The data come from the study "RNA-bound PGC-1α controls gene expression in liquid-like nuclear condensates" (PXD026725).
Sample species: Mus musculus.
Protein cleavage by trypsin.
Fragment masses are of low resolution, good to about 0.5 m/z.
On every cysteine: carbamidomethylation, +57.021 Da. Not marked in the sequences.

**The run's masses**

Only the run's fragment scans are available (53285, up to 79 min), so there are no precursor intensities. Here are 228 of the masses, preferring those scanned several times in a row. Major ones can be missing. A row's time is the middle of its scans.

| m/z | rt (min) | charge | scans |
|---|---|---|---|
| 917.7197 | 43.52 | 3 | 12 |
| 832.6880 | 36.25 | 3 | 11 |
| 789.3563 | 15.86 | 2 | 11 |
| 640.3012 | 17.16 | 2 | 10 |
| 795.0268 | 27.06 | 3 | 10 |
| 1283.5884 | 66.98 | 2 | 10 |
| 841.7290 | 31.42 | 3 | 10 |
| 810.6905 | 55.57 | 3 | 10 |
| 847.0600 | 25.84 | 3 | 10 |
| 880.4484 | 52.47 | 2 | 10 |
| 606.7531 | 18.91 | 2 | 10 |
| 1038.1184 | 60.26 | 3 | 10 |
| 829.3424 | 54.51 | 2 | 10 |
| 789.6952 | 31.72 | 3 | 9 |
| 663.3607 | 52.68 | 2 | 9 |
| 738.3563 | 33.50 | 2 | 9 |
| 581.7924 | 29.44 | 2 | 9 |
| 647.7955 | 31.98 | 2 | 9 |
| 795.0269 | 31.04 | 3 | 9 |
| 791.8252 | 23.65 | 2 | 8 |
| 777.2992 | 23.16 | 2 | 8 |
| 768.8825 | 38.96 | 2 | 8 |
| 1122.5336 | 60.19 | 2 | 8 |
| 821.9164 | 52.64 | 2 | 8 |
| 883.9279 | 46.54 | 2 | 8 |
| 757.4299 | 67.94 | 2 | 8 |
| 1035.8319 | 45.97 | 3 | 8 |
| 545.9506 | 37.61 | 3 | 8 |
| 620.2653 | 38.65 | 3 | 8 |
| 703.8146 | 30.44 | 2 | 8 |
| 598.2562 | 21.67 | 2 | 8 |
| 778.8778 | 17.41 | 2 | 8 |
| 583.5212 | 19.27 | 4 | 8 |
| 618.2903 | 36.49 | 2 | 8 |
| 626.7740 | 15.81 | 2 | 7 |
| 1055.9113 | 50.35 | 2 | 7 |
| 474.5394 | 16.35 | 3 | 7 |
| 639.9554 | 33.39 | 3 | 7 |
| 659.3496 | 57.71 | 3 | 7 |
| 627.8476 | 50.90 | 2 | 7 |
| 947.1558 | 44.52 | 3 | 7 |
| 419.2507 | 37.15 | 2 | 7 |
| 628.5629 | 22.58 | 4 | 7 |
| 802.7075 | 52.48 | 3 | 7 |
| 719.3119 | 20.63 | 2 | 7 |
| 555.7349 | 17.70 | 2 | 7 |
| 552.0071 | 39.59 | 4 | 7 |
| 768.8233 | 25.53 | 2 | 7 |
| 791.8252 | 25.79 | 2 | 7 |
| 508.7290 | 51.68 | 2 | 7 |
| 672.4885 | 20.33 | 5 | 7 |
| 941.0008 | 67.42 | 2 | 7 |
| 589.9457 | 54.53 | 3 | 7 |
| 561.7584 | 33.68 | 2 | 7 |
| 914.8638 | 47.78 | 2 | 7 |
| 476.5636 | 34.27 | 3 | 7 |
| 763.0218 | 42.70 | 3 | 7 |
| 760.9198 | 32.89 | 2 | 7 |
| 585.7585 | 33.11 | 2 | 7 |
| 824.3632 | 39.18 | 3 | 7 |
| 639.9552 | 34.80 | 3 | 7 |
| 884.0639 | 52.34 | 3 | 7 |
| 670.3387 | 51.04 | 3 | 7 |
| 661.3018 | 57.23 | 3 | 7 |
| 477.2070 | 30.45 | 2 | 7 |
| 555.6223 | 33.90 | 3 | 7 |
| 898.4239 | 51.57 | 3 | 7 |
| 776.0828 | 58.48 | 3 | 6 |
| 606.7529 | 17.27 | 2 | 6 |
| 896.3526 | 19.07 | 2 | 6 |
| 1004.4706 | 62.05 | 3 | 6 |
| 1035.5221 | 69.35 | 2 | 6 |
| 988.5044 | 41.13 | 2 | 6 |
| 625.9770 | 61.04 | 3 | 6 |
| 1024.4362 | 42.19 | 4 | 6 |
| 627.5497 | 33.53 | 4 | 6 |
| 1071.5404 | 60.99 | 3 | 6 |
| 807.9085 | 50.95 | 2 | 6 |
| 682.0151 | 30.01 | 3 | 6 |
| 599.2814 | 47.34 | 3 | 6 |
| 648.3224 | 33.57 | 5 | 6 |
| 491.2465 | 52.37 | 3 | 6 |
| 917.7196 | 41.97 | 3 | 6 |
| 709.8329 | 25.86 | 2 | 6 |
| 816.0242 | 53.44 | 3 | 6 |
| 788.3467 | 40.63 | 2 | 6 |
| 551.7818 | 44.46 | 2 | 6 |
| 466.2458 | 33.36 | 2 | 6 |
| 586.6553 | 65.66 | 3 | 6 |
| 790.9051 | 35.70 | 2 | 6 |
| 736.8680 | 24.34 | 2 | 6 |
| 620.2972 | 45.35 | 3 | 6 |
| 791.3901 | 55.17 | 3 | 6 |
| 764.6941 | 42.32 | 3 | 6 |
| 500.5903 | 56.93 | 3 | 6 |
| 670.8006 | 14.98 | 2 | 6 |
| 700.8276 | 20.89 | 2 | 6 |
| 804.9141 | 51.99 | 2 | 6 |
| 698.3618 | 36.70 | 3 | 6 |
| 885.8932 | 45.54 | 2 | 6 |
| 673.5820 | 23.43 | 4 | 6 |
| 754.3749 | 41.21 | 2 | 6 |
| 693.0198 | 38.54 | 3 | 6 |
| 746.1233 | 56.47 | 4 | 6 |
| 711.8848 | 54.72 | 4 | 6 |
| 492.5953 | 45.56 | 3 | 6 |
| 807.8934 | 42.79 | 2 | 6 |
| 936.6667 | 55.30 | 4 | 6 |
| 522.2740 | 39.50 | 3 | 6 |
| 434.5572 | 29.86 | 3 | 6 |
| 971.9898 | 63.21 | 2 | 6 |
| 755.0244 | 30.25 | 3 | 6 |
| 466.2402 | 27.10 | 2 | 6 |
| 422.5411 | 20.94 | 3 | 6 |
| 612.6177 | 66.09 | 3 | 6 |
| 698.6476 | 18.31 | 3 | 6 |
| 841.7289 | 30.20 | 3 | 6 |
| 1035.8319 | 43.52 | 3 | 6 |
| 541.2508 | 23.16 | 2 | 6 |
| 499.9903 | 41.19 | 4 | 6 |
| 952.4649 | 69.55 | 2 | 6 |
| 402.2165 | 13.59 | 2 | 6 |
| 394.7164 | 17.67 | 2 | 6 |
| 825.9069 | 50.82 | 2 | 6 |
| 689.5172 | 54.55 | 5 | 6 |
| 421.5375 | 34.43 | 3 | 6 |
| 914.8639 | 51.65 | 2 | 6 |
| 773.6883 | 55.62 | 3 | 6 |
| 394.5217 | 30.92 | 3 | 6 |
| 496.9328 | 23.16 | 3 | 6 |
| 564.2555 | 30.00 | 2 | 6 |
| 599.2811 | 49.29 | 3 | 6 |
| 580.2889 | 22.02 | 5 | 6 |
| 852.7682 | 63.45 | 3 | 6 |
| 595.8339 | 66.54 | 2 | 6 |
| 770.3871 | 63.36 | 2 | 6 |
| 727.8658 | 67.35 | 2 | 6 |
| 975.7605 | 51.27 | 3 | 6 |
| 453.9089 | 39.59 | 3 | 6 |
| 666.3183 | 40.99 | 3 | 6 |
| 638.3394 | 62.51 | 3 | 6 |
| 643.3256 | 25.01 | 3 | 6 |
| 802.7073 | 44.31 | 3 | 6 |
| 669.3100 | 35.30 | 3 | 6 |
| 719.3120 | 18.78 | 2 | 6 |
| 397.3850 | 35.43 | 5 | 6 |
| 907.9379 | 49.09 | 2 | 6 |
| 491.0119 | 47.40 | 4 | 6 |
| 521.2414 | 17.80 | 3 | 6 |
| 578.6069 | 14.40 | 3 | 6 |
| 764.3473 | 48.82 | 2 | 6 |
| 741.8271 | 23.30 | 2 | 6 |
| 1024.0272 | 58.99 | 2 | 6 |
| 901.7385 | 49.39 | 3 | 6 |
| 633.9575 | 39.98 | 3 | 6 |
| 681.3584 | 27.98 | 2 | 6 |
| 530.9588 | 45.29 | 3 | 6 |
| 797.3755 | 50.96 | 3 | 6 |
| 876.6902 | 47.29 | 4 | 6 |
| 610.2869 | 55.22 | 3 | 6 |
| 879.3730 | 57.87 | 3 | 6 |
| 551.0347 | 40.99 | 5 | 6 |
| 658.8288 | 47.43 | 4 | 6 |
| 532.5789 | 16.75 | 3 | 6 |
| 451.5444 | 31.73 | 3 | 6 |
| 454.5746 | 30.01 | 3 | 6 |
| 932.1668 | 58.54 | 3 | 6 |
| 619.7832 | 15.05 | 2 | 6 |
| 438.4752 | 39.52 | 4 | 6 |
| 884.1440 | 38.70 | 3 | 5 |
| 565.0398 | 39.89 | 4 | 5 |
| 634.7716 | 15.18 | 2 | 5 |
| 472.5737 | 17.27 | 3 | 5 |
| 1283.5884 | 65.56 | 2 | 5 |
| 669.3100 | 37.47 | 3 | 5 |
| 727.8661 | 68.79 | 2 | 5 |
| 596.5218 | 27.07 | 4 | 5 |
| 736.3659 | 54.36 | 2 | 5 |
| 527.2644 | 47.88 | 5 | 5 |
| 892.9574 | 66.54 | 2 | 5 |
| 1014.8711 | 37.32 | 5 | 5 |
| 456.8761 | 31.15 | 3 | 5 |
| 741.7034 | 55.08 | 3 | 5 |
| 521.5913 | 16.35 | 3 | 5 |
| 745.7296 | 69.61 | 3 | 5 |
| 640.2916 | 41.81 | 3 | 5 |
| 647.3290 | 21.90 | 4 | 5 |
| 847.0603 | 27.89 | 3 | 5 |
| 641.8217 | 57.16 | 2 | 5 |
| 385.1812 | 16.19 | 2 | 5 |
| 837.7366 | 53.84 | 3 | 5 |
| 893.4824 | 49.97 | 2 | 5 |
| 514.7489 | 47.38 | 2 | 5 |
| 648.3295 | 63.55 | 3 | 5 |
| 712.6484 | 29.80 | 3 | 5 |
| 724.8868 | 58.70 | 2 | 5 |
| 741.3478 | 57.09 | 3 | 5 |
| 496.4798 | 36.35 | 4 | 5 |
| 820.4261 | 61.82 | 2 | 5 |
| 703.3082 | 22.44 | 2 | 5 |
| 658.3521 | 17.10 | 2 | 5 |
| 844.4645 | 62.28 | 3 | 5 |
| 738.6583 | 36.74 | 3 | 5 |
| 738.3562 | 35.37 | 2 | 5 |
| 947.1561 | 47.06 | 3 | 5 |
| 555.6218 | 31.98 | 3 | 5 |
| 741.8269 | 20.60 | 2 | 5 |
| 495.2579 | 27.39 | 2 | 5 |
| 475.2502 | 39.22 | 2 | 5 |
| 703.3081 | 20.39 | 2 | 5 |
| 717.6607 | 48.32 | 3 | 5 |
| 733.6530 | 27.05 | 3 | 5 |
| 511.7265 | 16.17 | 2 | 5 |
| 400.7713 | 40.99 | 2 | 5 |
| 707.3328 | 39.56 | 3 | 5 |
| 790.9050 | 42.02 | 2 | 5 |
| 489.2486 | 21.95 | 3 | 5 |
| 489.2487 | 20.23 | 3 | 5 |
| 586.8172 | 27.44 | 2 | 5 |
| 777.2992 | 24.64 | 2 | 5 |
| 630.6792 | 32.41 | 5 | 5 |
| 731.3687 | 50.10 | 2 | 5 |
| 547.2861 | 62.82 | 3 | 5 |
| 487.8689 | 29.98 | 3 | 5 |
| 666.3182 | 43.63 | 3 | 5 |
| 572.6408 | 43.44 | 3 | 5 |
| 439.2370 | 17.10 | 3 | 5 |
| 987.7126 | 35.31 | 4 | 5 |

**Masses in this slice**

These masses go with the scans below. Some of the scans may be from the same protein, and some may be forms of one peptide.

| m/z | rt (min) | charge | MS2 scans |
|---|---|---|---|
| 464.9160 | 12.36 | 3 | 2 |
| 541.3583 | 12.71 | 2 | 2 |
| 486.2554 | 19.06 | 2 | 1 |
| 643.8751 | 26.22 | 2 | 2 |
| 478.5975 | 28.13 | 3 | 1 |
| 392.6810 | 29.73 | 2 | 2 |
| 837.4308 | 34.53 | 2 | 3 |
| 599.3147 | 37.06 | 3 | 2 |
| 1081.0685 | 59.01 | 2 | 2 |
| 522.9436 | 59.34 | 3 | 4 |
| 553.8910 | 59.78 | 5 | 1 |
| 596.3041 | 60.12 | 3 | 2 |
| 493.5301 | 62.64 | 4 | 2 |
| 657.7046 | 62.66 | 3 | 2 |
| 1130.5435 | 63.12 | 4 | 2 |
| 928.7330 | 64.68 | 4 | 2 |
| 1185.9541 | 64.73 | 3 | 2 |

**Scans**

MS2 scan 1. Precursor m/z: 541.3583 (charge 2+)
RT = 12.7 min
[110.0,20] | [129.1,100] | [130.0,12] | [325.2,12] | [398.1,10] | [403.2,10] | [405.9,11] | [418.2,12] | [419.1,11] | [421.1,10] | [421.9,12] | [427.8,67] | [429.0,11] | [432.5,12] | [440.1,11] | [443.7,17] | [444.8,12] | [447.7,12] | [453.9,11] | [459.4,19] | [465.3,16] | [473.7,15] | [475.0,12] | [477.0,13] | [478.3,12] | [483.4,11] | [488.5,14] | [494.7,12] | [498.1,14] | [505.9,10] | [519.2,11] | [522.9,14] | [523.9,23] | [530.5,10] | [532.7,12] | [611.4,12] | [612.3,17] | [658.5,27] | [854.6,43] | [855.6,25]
Fragment ions: 459.4 -> y4 | 530.5 -> y5 +A | 658.5 -> y6 +K | 854.6 -> y8 +PV | 427.8 -> y8++ | 325.2 -> b3 +VKP | 129.1 -> y1-H2O | 532.7 -> prec-H2O++ | 855.6 -> y8 M+1
Proposed peptide: VKPVKASKPK [high]
Protein: Histone H1.0 (H1-0, P10922)

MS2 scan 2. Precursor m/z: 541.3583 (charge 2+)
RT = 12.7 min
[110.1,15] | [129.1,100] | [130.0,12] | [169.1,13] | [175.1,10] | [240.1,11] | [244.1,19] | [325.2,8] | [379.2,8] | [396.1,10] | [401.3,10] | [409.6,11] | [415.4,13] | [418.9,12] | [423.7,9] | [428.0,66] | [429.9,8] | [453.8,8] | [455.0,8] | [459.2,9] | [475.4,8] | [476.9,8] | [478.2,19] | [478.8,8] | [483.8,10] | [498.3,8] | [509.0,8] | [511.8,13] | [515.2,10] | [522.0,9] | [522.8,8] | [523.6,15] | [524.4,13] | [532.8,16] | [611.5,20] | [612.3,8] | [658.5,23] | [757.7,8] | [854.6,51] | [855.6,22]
The same precursor as scan 1 and at about the same time. Shared peaks include that scan's b3, y4, y6, y8 and y8++.
Fragment ions: 244.1 -> y2 +PK | 459.2 -> y4 +SK | 658.5 -> y6 +KA | 757.7 -> y7 +V | 379.2 -> y7++ | 854.6 -> y8 +P | 428.0 -> y8++ | 325.2 -> b3 +VKP | 129.1 -> y1-H2O | 855.6 -> y8 M+1
Proposed peptide: VKPVKASKPK [high]
Protein: Histone H1.0 (H1-0, P10922)

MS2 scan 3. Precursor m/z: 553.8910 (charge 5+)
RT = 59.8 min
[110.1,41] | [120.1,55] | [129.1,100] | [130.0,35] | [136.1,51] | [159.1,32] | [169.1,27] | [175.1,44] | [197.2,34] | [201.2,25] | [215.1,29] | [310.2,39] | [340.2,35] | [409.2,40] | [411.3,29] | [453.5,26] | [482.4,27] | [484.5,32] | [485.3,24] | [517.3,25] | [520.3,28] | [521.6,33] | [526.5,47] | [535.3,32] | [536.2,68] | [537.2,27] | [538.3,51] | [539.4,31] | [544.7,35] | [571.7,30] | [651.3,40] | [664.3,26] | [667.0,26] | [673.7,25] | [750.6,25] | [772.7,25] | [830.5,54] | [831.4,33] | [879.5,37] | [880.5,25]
Fragment ions: 175.1 -> y1 +R | 409.2 -> y3 +YA | 538.3 -> y4 +E | 651.3 -> y5 +I | 750.6 -> y6 +V | 879.5 -> y7 +E | 772.7 -> b14++ | 830.5 -> b15++ +D | 520.3 -> y4-H2O | 169.1 -> b2-NH3 | 517.3 -> b5-NH3 | 110.1 -> imm H | 120.1 -> imm F | 136.1 -> imm Y | 880.5 -> y7 M+1
Proposed peptide: KGSFNPVTHIYTAQDVKEVIEYAR [fairly high]
Protein: Beta-hexosaminidase subunit alpha (Hexa, P29416)

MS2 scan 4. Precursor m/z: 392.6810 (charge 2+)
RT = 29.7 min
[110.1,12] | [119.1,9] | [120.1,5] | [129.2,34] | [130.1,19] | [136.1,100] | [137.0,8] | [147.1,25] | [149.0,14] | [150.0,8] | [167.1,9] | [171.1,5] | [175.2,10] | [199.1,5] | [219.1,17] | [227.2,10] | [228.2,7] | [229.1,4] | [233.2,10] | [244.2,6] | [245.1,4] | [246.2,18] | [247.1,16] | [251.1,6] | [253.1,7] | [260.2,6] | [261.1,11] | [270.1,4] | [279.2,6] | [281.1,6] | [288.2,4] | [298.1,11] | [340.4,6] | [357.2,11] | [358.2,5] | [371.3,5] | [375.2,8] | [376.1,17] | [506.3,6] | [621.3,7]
Fragment ions: no assignments
Proposed peptide: unidentified

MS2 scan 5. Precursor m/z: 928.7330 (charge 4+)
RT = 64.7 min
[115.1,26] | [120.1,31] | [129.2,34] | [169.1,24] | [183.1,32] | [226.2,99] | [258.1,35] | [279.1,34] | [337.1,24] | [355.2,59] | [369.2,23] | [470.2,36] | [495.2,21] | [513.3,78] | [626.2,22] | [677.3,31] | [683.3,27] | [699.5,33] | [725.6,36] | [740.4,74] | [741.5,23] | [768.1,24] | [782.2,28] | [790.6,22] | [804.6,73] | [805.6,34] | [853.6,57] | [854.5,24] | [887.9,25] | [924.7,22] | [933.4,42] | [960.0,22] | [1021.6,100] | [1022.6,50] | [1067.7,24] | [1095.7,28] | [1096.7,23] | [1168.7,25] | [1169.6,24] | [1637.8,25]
Fragment ions: 369.2 -> y3 +PPR | 626.2 -> y5 +PC | 683.3 -> y6 +G | 740.4 -> y7 +G | 1021.6 -> y10 +PAL | 1168.7 -> y11 +F | 1637.8 -> y15 | 1067.7 -> y30+++ | 513.3 -> b5 | 699.5 -> b14++ | 804.6 -> b16++ +PL | 933.4 -> b18++ +PC | 120.1 -> imm F | 741.5 -> y7 M+1 | 1022.6 -> y10 M+1
Proposed peptide: SAPKEPPGLPRPLGPLPCPIPQEDFPALGGPCPPR [fairly high]
Protein: E3 ubiquitin-protein ligase ZNF598 (Znf598, Q80YR4)

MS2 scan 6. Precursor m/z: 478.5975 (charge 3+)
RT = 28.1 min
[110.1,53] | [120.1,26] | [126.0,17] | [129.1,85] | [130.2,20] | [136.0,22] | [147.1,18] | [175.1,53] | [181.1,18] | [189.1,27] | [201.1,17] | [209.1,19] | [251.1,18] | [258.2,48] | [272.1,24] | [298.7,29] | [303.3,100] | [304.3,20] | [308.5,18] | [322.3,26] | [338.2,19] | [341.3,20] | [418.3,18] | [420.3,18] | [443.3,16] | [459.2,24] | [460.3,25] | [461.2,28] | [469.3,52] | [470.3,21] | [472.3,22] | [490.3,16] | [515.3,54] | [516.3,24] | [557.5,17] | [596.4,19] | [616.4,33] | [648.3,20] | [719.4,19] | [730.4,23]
Fragment ions: 175.1 -> y1 +R | 303.3 -> y2 +K | 418.3 -> y3 +D | 515.3 -> y4 +P | 258.2 -> y4++ | 616.4 -> y5 +T | 459.2 -> y8++ +TTV | 110.1 -> b2++ +MS | 719.4 -> b7 | 201.1 -> b2-H2O | 443.3 -> b4-NH3 | 557.5 -> b11-H2O++ | 460.3 -> b4 or b9++ | 516.3 -> y4 M+1
Proposed peptide: MSLKGTTVTPDKR [high]
Protein: Proteasomal ubiquitin receptor ADRM1 (Adrm1, Q9JKV1)

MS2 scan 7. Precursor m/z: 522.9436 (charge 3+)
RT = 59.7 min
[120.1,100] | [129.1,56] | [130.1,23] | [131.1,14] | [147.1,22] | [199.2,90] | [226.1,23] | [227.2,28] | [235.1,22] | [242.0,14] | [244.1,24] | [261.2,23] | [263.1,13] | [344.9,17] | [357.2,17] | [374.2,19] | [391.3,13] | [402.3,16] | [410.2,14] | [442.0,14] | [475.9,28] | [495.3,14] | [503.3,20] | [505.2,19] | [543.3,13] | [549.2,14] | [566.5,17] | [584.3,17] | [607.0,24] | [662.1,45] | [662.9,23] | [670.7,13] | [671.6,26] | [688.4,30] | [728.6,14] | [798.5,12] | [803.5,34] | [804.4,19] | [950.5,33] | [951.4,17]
Fragment ions: no assignments
Proposed peptide: no peptide assigned

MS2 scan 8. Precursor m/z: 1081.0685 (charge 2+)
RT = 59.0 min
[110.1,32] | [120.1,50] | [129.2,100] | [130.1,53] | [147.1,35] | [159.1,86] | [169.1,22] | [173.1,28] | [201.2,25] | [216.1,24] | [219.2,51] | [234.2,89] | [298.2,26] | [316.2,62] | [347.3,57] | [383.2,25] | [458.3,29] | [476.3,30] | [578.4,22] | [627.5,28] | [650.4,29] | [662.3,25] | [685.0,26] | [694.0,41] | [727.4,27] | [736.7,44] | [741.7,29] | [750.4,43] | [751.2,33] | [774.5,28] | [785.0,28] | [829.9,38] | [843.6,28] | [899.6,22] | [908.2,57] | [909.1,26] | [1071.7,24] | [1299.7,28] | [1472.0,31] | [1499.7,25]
Fragment ions: 147.1 -> y1 +K | 234.2 -> y2 +S | 476.3 -> y4 +EI | 662.3 -> y5 +W | 774.5 -> b7 | 1071.7 -> b10 +PAE | 1299.7 -> b12 +ID | 650.4 -> b12++ | 694.0 -> b13++ +S | 1499.7 -> b14 +L | 750.4 -> b14++ | 908.2 -> b16++ +WE | 129.2 -> y1-H2O | 216.1 -> y2-H2O | 458.3 -> y4-H2O | 219.2 -> a2 | 347.3 -> y3 or a3 | 843.6 -> a8 or b15++ | 159.1 -> imm W
Proposed peptide: FVKGDARPAEIDSLWEISK [high]
Protein: NADH dehydrogenase [ubiquinone] flavoprotein 1, mitochondrial (Ndufv1, Q91YT0)

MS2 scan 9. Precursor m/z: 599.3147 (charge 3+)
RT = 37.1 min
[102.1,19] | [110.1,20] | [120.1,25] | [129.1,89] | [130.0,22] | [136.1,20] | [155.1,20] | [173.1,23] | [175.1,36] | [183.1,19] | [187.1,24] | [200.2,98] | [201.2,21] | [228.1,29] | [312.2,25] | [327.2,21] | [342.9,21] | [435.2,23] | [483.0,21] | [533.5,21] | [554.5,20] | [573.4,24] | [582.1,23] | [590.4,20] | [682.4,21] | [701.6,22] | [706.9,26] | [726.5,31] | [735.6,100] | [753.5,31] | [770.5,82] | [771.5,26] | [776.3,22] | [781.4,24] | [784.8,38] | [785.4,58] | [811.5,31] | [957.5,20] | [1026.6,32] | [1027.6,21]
Fragment ions: 175.1 -> y1 +R | 312.2 -> y2 +H | 554.5 -> y4 +LE | 682.4 -> y5 +Q | 1026.6 -> y8 +SKE | 342.9 -> y8+++ | 706.9 -> y12++ | 735.6 -> y13++ +G | 784.8 -> y14++ +V | 228.1 -> b2 +NL | 327.2 -> b3 +V | 770.5 -> b8 | 726.5 -> y13-H2O++ | 200.2 -> a2 | 811.5 -> y6 or b15++ | 110.1 -> imm H | 771.5 -> b8 M+1 | 1027.6 -> y8 M+1
Proposed peptide: NLVGSEGLSKEQLEHR [high]
Protein: B-cell CLL/lymphoma 9-like protein (Bcl9l, Q67FY2)

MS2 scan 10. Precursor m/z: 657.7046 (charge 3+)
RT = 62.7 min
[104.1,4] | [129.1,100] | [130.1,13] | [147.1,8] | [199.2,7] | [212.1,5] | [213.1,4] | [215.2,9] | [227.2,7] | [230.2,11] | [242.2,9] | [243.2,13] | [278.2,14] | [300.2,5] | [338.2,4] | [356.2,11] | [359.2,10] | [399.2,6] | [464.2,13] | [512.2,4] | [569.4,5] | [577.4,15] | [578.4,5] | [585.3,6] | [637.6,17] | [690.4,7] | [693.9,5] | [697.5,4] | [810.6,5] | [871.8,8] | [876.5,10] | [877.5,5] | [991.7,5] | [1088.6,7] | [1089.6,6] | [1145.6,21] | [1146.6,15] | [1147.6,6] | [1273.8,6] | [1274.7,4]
Fragment ions: 147.1 -> y1 +K | 278.2 -> y2 +M | 464.2 -> y4 +GE | 577.4 -> y5 +L | 690.4 -> y6 +I | 876.5 -> y7 +W | 1088.6 -> y9 +PD | 1145.6 -> y10 +G | 1273.8 -> y11 +K | 637.6 -> y11++ | 693.9 -> y12++ +L | 871.8 -> y15++ +EIL | 230.2 -> b2 +TK | 359.2 -> b3 +E | 585.3 -> b5 +IL | 129.1 -> y1-H2O | 212.1 -> b2-H2O | 104.1 -> imm M | 578.4 -> y5 M+1 | 877.5 -> y7 M+1 | 1089.6 -> y9 M+1 | 1146.6 -> y10 M+1 | 1274.7 -> y11 M+1
Proposed peptide: TKEILLKGPDWILGEMK [high]
Protein: NADH dehydrogenase [ubiquinone] flavoprotein 1, mitochondrial (Ndufv1, Q91YT0)

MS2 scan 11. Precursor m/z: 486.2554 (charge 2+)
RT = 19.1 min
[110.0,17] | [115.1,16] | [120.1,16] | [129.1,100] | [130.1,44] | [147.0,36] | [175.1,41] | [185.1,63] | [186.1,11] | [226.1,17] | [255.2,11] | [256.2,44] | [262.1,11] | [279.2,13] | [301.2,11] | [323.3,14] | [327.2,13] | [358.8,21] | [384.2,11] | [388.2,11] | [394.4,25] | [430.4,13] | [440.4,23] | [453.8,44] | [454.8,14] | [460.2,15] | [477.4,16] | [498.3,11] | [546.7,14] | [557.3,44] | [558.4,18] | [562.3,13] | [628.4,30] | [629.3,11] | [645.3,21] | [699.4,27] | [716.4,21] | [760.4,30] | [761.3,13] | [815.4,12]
Fragment ions: 175.1 -> y1 +R | 388.2 -> y3 +GR | 645.3 -> y6 +GAE | 323.3 -> y6++ | 716.4 -> y7 +A | 358.8 -> y7++ | 394.4 -> y8++ +A | 185.1 -> b2 +[+42.0106]-AA | 256.2 -> b3 +A | 327.2 -> b4 +A | 384.2 -> b5 +G | 699.4 -> y7-NH3 | 477.4 -> prec-H2O++
Proposed peptide: [+42.0106]-AAAAGAEGRR [fairly high]
Protein: E3 ubiquitin-protein ligase ZNF598 (Znf598, Q80YR4)

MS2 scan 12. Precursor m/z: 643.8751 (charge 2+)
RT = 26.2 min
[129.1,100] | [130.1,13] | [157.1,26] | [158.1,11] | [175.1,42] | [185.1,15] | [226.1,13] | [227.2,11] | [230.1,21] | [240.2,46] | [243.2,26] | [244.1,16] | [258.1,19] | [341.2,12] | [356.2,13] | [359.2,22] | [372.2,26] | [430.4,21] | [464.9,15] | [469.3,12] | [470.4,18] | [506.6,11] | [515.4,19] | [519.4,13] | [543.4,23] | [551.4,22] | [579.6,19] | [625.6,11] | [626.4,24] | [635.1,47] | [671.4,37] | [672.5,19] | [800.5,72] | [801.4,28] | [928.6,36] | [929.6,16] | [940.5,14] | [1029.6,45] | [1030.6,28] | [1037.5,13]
Fragment ions: 175.1 -> y1 +R | 430.4 -> y4 +AAL | 543.4 -> y5 +L | 671.4 -> y6 +Q | 800.5 -> y7 +E | 928.6 -> y8 +K | 1029.6 -> y9 +T | 515.4 -> y9++ | 579.6 -> y10++ +K | 258.1 -> b2 +EK | 157.1 -> y1-H2O | 240.2 -> b2-H2O | 469.3 -> b4-H2O | 470.4 -> b4-NH3 | 230.1 -> a2 | 341.2 -> b3-H2O or y3-H2O | 359.2 -> b3 or y3 | 464.9 -> y8++ or b8++ | 635.1 -> prec-H2O++ | 672.5 -> y6 M+1 | 801.4 -> y7 M+1 | 929.6 -> y8 M+1 | 1030.6 -> y9 M+1
Proposed peptide: EKTKEQLAALR [high]
Protein: ATPase inhibitor, mitochondrial (Atp5if1, O35143)

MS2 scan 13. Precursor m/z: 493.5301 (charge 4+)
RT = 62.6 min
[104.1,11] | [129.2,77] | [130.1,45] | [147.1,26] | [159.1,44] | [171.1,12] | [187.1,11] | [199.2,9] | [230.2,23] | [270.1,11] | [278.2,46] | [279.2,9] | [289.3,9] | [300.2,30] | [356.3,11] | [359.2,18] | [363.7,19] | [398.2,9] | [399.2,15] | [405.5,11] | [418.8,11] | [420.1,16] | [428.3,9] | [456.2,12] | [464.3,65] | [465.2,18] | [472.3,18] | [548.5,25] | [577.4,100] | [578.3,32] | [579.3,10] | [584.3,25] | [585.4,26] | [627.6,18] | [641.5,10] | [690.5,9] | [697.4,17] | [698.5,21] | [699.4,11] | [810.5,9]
Same neutral mass as scan 10, in a different charge state and at about the same time. The peaks in common include scan 10's b2, b3, b5, y1, y2, y4, y5 and y6.
Fragment ions: 147.1 -> y1 +K | 278.2 -> y2 +M | 464.3 -> y4 +GE | 577.4 -> y5 +L | 690.5 -> y6 +I | 230.2 -> b2 +TK | 359.2 -> b3 +E | 472.3 -> b4 +I | 585.4 -> b5 +L | 698.5 -> b6 +L | 548.5 -> b10++ | 641.5 -> b11++ +W | 129.2 -> y1-H2O | 104.1 -> imm M | 159.1 -> imm W | 465.2 -> y4 M+1 | 578.3 -> y5 M+1 | 699.4 -> b6 M+1
Proposed peptide: TKEILLKGPDWILGEMK [high]
Protein: NADH dehydrogenase [ubiquinone] flavoprotein 1, mitochondrial (Ndufv1, Q91YT0)

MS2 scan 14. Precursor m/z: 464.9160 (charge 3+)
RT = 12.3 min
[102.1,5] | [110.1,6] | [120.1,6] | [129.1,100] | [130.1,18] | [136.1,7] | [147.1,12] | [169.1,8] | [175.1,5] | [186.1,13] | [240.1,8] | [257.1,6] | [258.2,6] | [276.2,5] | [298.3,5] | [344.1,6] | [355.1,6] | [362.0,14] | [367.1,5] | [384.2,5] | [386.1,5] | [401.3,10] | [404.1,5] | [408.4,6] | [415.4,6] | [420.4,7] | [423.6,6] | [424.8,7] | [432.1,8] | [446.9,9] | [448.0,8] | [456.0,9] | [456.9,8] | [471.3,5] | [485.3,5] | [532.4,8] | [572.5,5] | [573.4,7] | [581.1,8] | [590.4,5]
Fragment ions: 147.1 -> y1 +K | 446.9 -> y8++ | 572.5 -> b5 | 258.2 -> y2-NH3 | 240.1 -> b2-NH3 | 129.1 -> b2++ or y1-H2O
Proposed peptide: QKIMAQM[+15.9949]SALQK [medium] or QKIM[+15.9949]AQMSALQK [very low]
Localization is not certain.
Protein: E3 ubiquitin-protein ligase UBR1 (Ubr1, O70481)

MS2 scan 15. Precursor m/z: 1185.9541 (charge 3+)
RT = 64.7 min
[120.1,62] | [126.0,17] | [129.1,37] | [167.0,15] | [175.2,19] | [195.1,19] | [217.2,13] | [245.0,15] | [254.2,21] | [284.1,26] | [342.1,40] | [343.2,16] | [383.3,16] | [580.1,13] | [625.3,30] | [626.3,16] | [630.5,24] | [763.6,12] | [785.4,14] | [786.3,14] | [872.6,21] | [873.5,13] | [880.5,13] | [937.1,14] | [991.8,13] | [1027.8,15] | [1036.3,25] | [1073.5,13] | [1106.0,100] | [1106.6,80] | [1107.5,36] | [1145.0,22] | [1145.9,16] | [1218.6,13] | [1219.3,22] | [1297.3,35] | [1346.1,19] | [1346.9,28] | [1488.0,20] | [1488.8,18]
Fragment ions: 175.2 -> y1 +R | 580.1 -> y10++ | 630.5 -> y11++ +T | 937.1 -> y17++ | 625.3 -> y17+++ | 1036.3 -> y19++ +PT | 1145.0 -> y21++ +GC | 763.6 -> y21+++ | 1218.6 -> y22++ +F | 1346.1 -> y25++ +VGV | 1073.5 -> y30+++ | 1106.0 -> y31+++ +P | 785.4 -> y6-NH3 | 120.1 -> imm F
Proposed peptide: LKPPFPADVGVFGCPTTVANVETVAVSPTICRR [fairly high]
Protein: NADH dehydrogenase [ubiquinone] flavoprotein 1, mitochondrial (Ndufv1, Q91YT0)

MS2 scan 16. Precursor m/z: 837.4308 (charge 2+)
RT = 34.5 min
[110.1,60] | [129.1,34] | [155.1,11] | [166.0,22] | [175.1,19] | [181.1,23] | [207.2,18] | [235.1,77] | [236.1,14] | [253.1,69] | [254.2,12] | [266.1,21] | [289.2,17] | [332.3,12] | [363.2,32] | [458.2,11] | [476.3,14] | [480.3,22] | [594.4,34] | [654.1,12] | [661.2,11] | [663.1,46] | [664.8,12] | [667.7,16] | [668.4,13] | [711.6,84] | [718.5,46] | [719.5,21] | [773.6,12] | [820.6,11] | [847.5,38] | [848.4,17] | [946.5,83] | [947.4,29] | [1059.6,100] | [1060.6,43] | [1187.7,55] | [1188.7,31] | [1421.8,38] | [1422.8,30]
Fragment ions: 175.1 -> y1 +R | 289.2 -> y3 +GG | 661.2 -> y6 +CLV | 718.5 -> y7 +G | 847.5 -> y8 +E | 946.5 -> y9 +V | 1059.6 -> y10 +L | 1187.7 -> y11 +K | 594.4 -> y11++ | 663.1 -> y12++ +H | 1421.8 -> y13 +P | 711.6 -> y13++ | 253.1 -> b2 +HD | 654.1 -> y12-H2O++ | 235.1 -> b2-H2O | 332.3 -> b3-H2O | 719.5 -> y7 M+1 | 848.4 -> y8 M+1 | 947.4 -> y9 M+1 | 1060.6 -> y10 M+1 | 1188.7 -> y11 M+1 | 1422.8 -> y13 M+1
Proposed peptide: HDPHKLVEGCLVGGR [high]
Protein: NADH dehydrogenase [ubiquinone] flavoprotein 1, mitochondrial (Ndufv1, Q91YT0)

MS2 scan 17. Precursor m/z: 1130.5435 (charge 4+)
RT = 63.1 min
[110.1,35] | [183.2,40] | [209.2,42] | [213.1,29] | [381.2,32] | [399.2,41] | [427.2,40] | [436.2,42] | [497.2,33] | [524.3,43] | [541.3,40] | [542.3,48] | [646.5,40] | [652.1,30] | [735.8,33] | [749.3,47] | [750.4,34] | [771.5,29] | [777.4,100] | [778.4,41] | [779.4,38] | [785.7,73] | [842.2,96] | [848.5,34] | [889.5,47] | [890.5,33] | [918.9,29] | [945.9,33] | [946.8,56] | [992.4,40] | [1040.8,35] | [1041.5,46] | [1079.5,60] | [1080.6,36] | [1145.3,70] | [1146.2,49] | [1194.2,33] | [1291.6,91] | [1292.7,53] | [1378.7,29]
Fragment ions: no assignments
Proposed peptide: no confident match

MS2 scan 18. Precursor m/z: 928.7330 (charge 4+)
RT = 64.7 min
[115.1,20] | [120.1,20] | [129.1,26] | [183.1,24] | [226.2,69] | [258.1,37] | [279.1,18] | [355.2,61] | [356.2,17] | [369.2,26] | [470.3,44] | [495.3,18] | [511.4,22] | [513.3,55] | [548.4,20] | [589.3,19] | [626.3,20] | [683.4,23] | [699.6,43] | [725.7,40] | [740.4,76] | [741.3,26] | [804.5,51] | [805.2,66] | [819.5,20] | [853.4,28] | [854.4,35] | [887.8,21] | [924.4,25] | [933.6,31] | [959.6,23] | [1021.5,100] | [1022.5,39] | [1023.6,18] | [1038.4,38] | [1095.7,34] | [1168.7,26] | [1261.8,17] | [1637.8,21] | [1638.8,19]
The same precursor as scan 5 and at about the same time. The peaks in common include that scan's b16++, y3, y5, y6, y7, y10, y11 and y15.
Fragment ions: 369.2 -> y3 +PPR | 626.3 -> y5 +PC | 683.4 -> y6 +G | 740.4 -> y7 +G | 853.4 -> y8 +L | 1021.5 -> y10 +PA | 511.4 -> y10++ | 1168.7 -> y11 +F | 1637.8 -> y15 | 819.5 -> y15++ | 513.3 -> b5 | 699.6 -> b14++ | 804.5 -> b16++ +PL | 1038.4 -> b20++ | 495.3 -> b5-H2O | 120.1 -> imm F | 741.3 -> y7 M+1 | 1022.5 -> y10 M+1 | 1638.8 -> y15 M+1
Proposed peptide: SAPKEPPGLPRPLGPLPCPIPQEDFPALGGPCPPR [fairly high]
Protein: E3 ubiquitin-protein ligase ZNF598 (Znf598, Q80YR4)

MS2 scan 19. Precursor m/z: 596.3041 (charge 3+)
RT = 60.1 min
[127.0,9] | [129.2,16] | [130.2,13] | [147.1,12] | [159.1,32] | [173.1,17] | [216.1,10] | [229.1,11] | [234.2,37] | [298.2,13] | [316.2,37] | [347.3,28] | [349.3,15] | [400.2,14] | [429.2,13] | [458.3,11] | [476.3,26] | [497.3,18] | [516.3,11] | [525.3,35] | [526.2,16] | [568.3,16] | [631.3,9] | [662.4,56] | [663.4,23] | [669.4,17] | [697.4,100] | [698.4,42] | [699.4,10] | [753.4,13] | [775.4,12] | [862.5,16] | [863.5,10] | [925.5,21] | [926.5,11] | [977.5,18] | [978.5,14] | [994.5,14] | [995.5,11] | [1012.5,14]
Compared with scan 8, the neutral mass is about 374.23 Da lighter. Recurring here: scan 8's y1, y2, y4 and y5. Moved by the same mass: scan 8's b7 to 400.2 (b4 here), b10 to 697.4 (b7 here), b12 to 925.5 (b9 here).
Fragment ions: 147.1 -> y1 +K | 234.2 -> y2 +S | 347.3 -> y3 +I | 476.3 -> y4 +E | 662.4 -> y5 +W | 775.4 -> y6 +L | 862.5 -> y7 +S | 977.5 -> y8 +D | 173.1 -> b2 +GD | 400.2 -> b4 +AR | 497.3 -> b5 +P | 568.3 -> b6 +A | 697.4 -> b7 +E | 349.3 -> b7++ | 925.5 -> b9 +ID | 1012.5 -> b10 +S | 129.2 -> y1-H2O | 458.3 -> y4-H2O | 994.5 -> b10-H2O | 216.1 -> a3 | 669.4 -> a7 | 159.1 -> imm W | 663.4 -> y5 M+1 | 698.4 -> b7 M+1 | 863.5 -> y7 M+1 | 926.5 -> b9 M+1 | 995.5 -> b10-H2O M+1
Proposed peptide: GDARPAEIDSLWEISK [high]
Protein: NADH dehydrogenase [ubiquinone] flavoprotein 1, mitochondrial (Ndufv1, Q91YT0)

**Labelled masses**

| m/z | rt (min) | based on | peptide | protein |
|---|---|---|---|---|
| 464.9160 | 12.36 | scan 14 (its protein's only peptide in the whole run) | QKIMAQM[+15.9949]SALQK (site uncertain) | Ubr1 (rests on one peptide) |
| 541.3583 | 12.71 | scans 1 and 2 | VKPVKASKPK | H1-0 |
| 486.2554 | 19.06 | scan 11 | [+42.0106]-AAAAGAEGRR | Znf598 |
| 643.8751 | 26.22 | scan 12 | EKTKEQLAALR | Atp5if1 |
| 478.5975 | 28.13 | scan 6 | MSLKGTTVTPDKR | Adrm1 |
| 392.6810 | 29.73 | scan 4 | no label | - |
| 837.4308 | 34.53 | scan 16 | HDPHKLVEGCLVGGR | Ndufv1 |
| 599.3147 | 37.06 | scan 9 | NLVGSEGLSKEQLEHR | Bcl9l |
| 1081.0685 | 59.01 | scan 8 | FVKGDARPAEIDSLWEISK | Ndufv1 |
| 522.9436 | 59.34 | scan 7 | no label | - |
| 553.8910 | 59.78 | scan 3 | KGSFNPVTHIYTAQDVKEVIEYAR | Hexa |
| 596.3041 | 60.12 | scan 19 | GDARPAEIDSLWEISK | Ndufv1 |
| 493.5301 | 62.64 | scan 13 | TKEILLKGPDWILGEMK | Ndufv1 |
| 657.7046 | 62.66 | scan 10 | TKEILLKGPDWILGEMK | Ndufv1 |
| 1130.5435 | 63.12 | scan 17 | no label | - |
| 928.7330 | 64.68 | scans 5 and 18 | SAPKEPPGLPRPLGPLPCPIPQEDFPALGGPCPPR | Znf598 |
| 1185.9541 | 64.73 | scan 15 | LKPPFPADVGVFGCPTTVANVETVAVSPTICRR | Ndufv1 |

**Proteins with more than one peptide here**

- Scans 5, 11 and 18: 2 peptides of E3 ubiquitin-protein ligase ZNF598 (Znf598, Q80YR4). These scans cover residues 2-11 and 643-677 of its 908 residues.
- Scans 8, 10, 13, 15, 16 and 19: 5 peptides of NADH dehydrogenase [ubiquinone] flavoprotein 1, mitochondrial (Ndufv1, Q91YT0). These scans cover residues 65-81, 133-147, 225-257 and 399-417 of its 464 residues.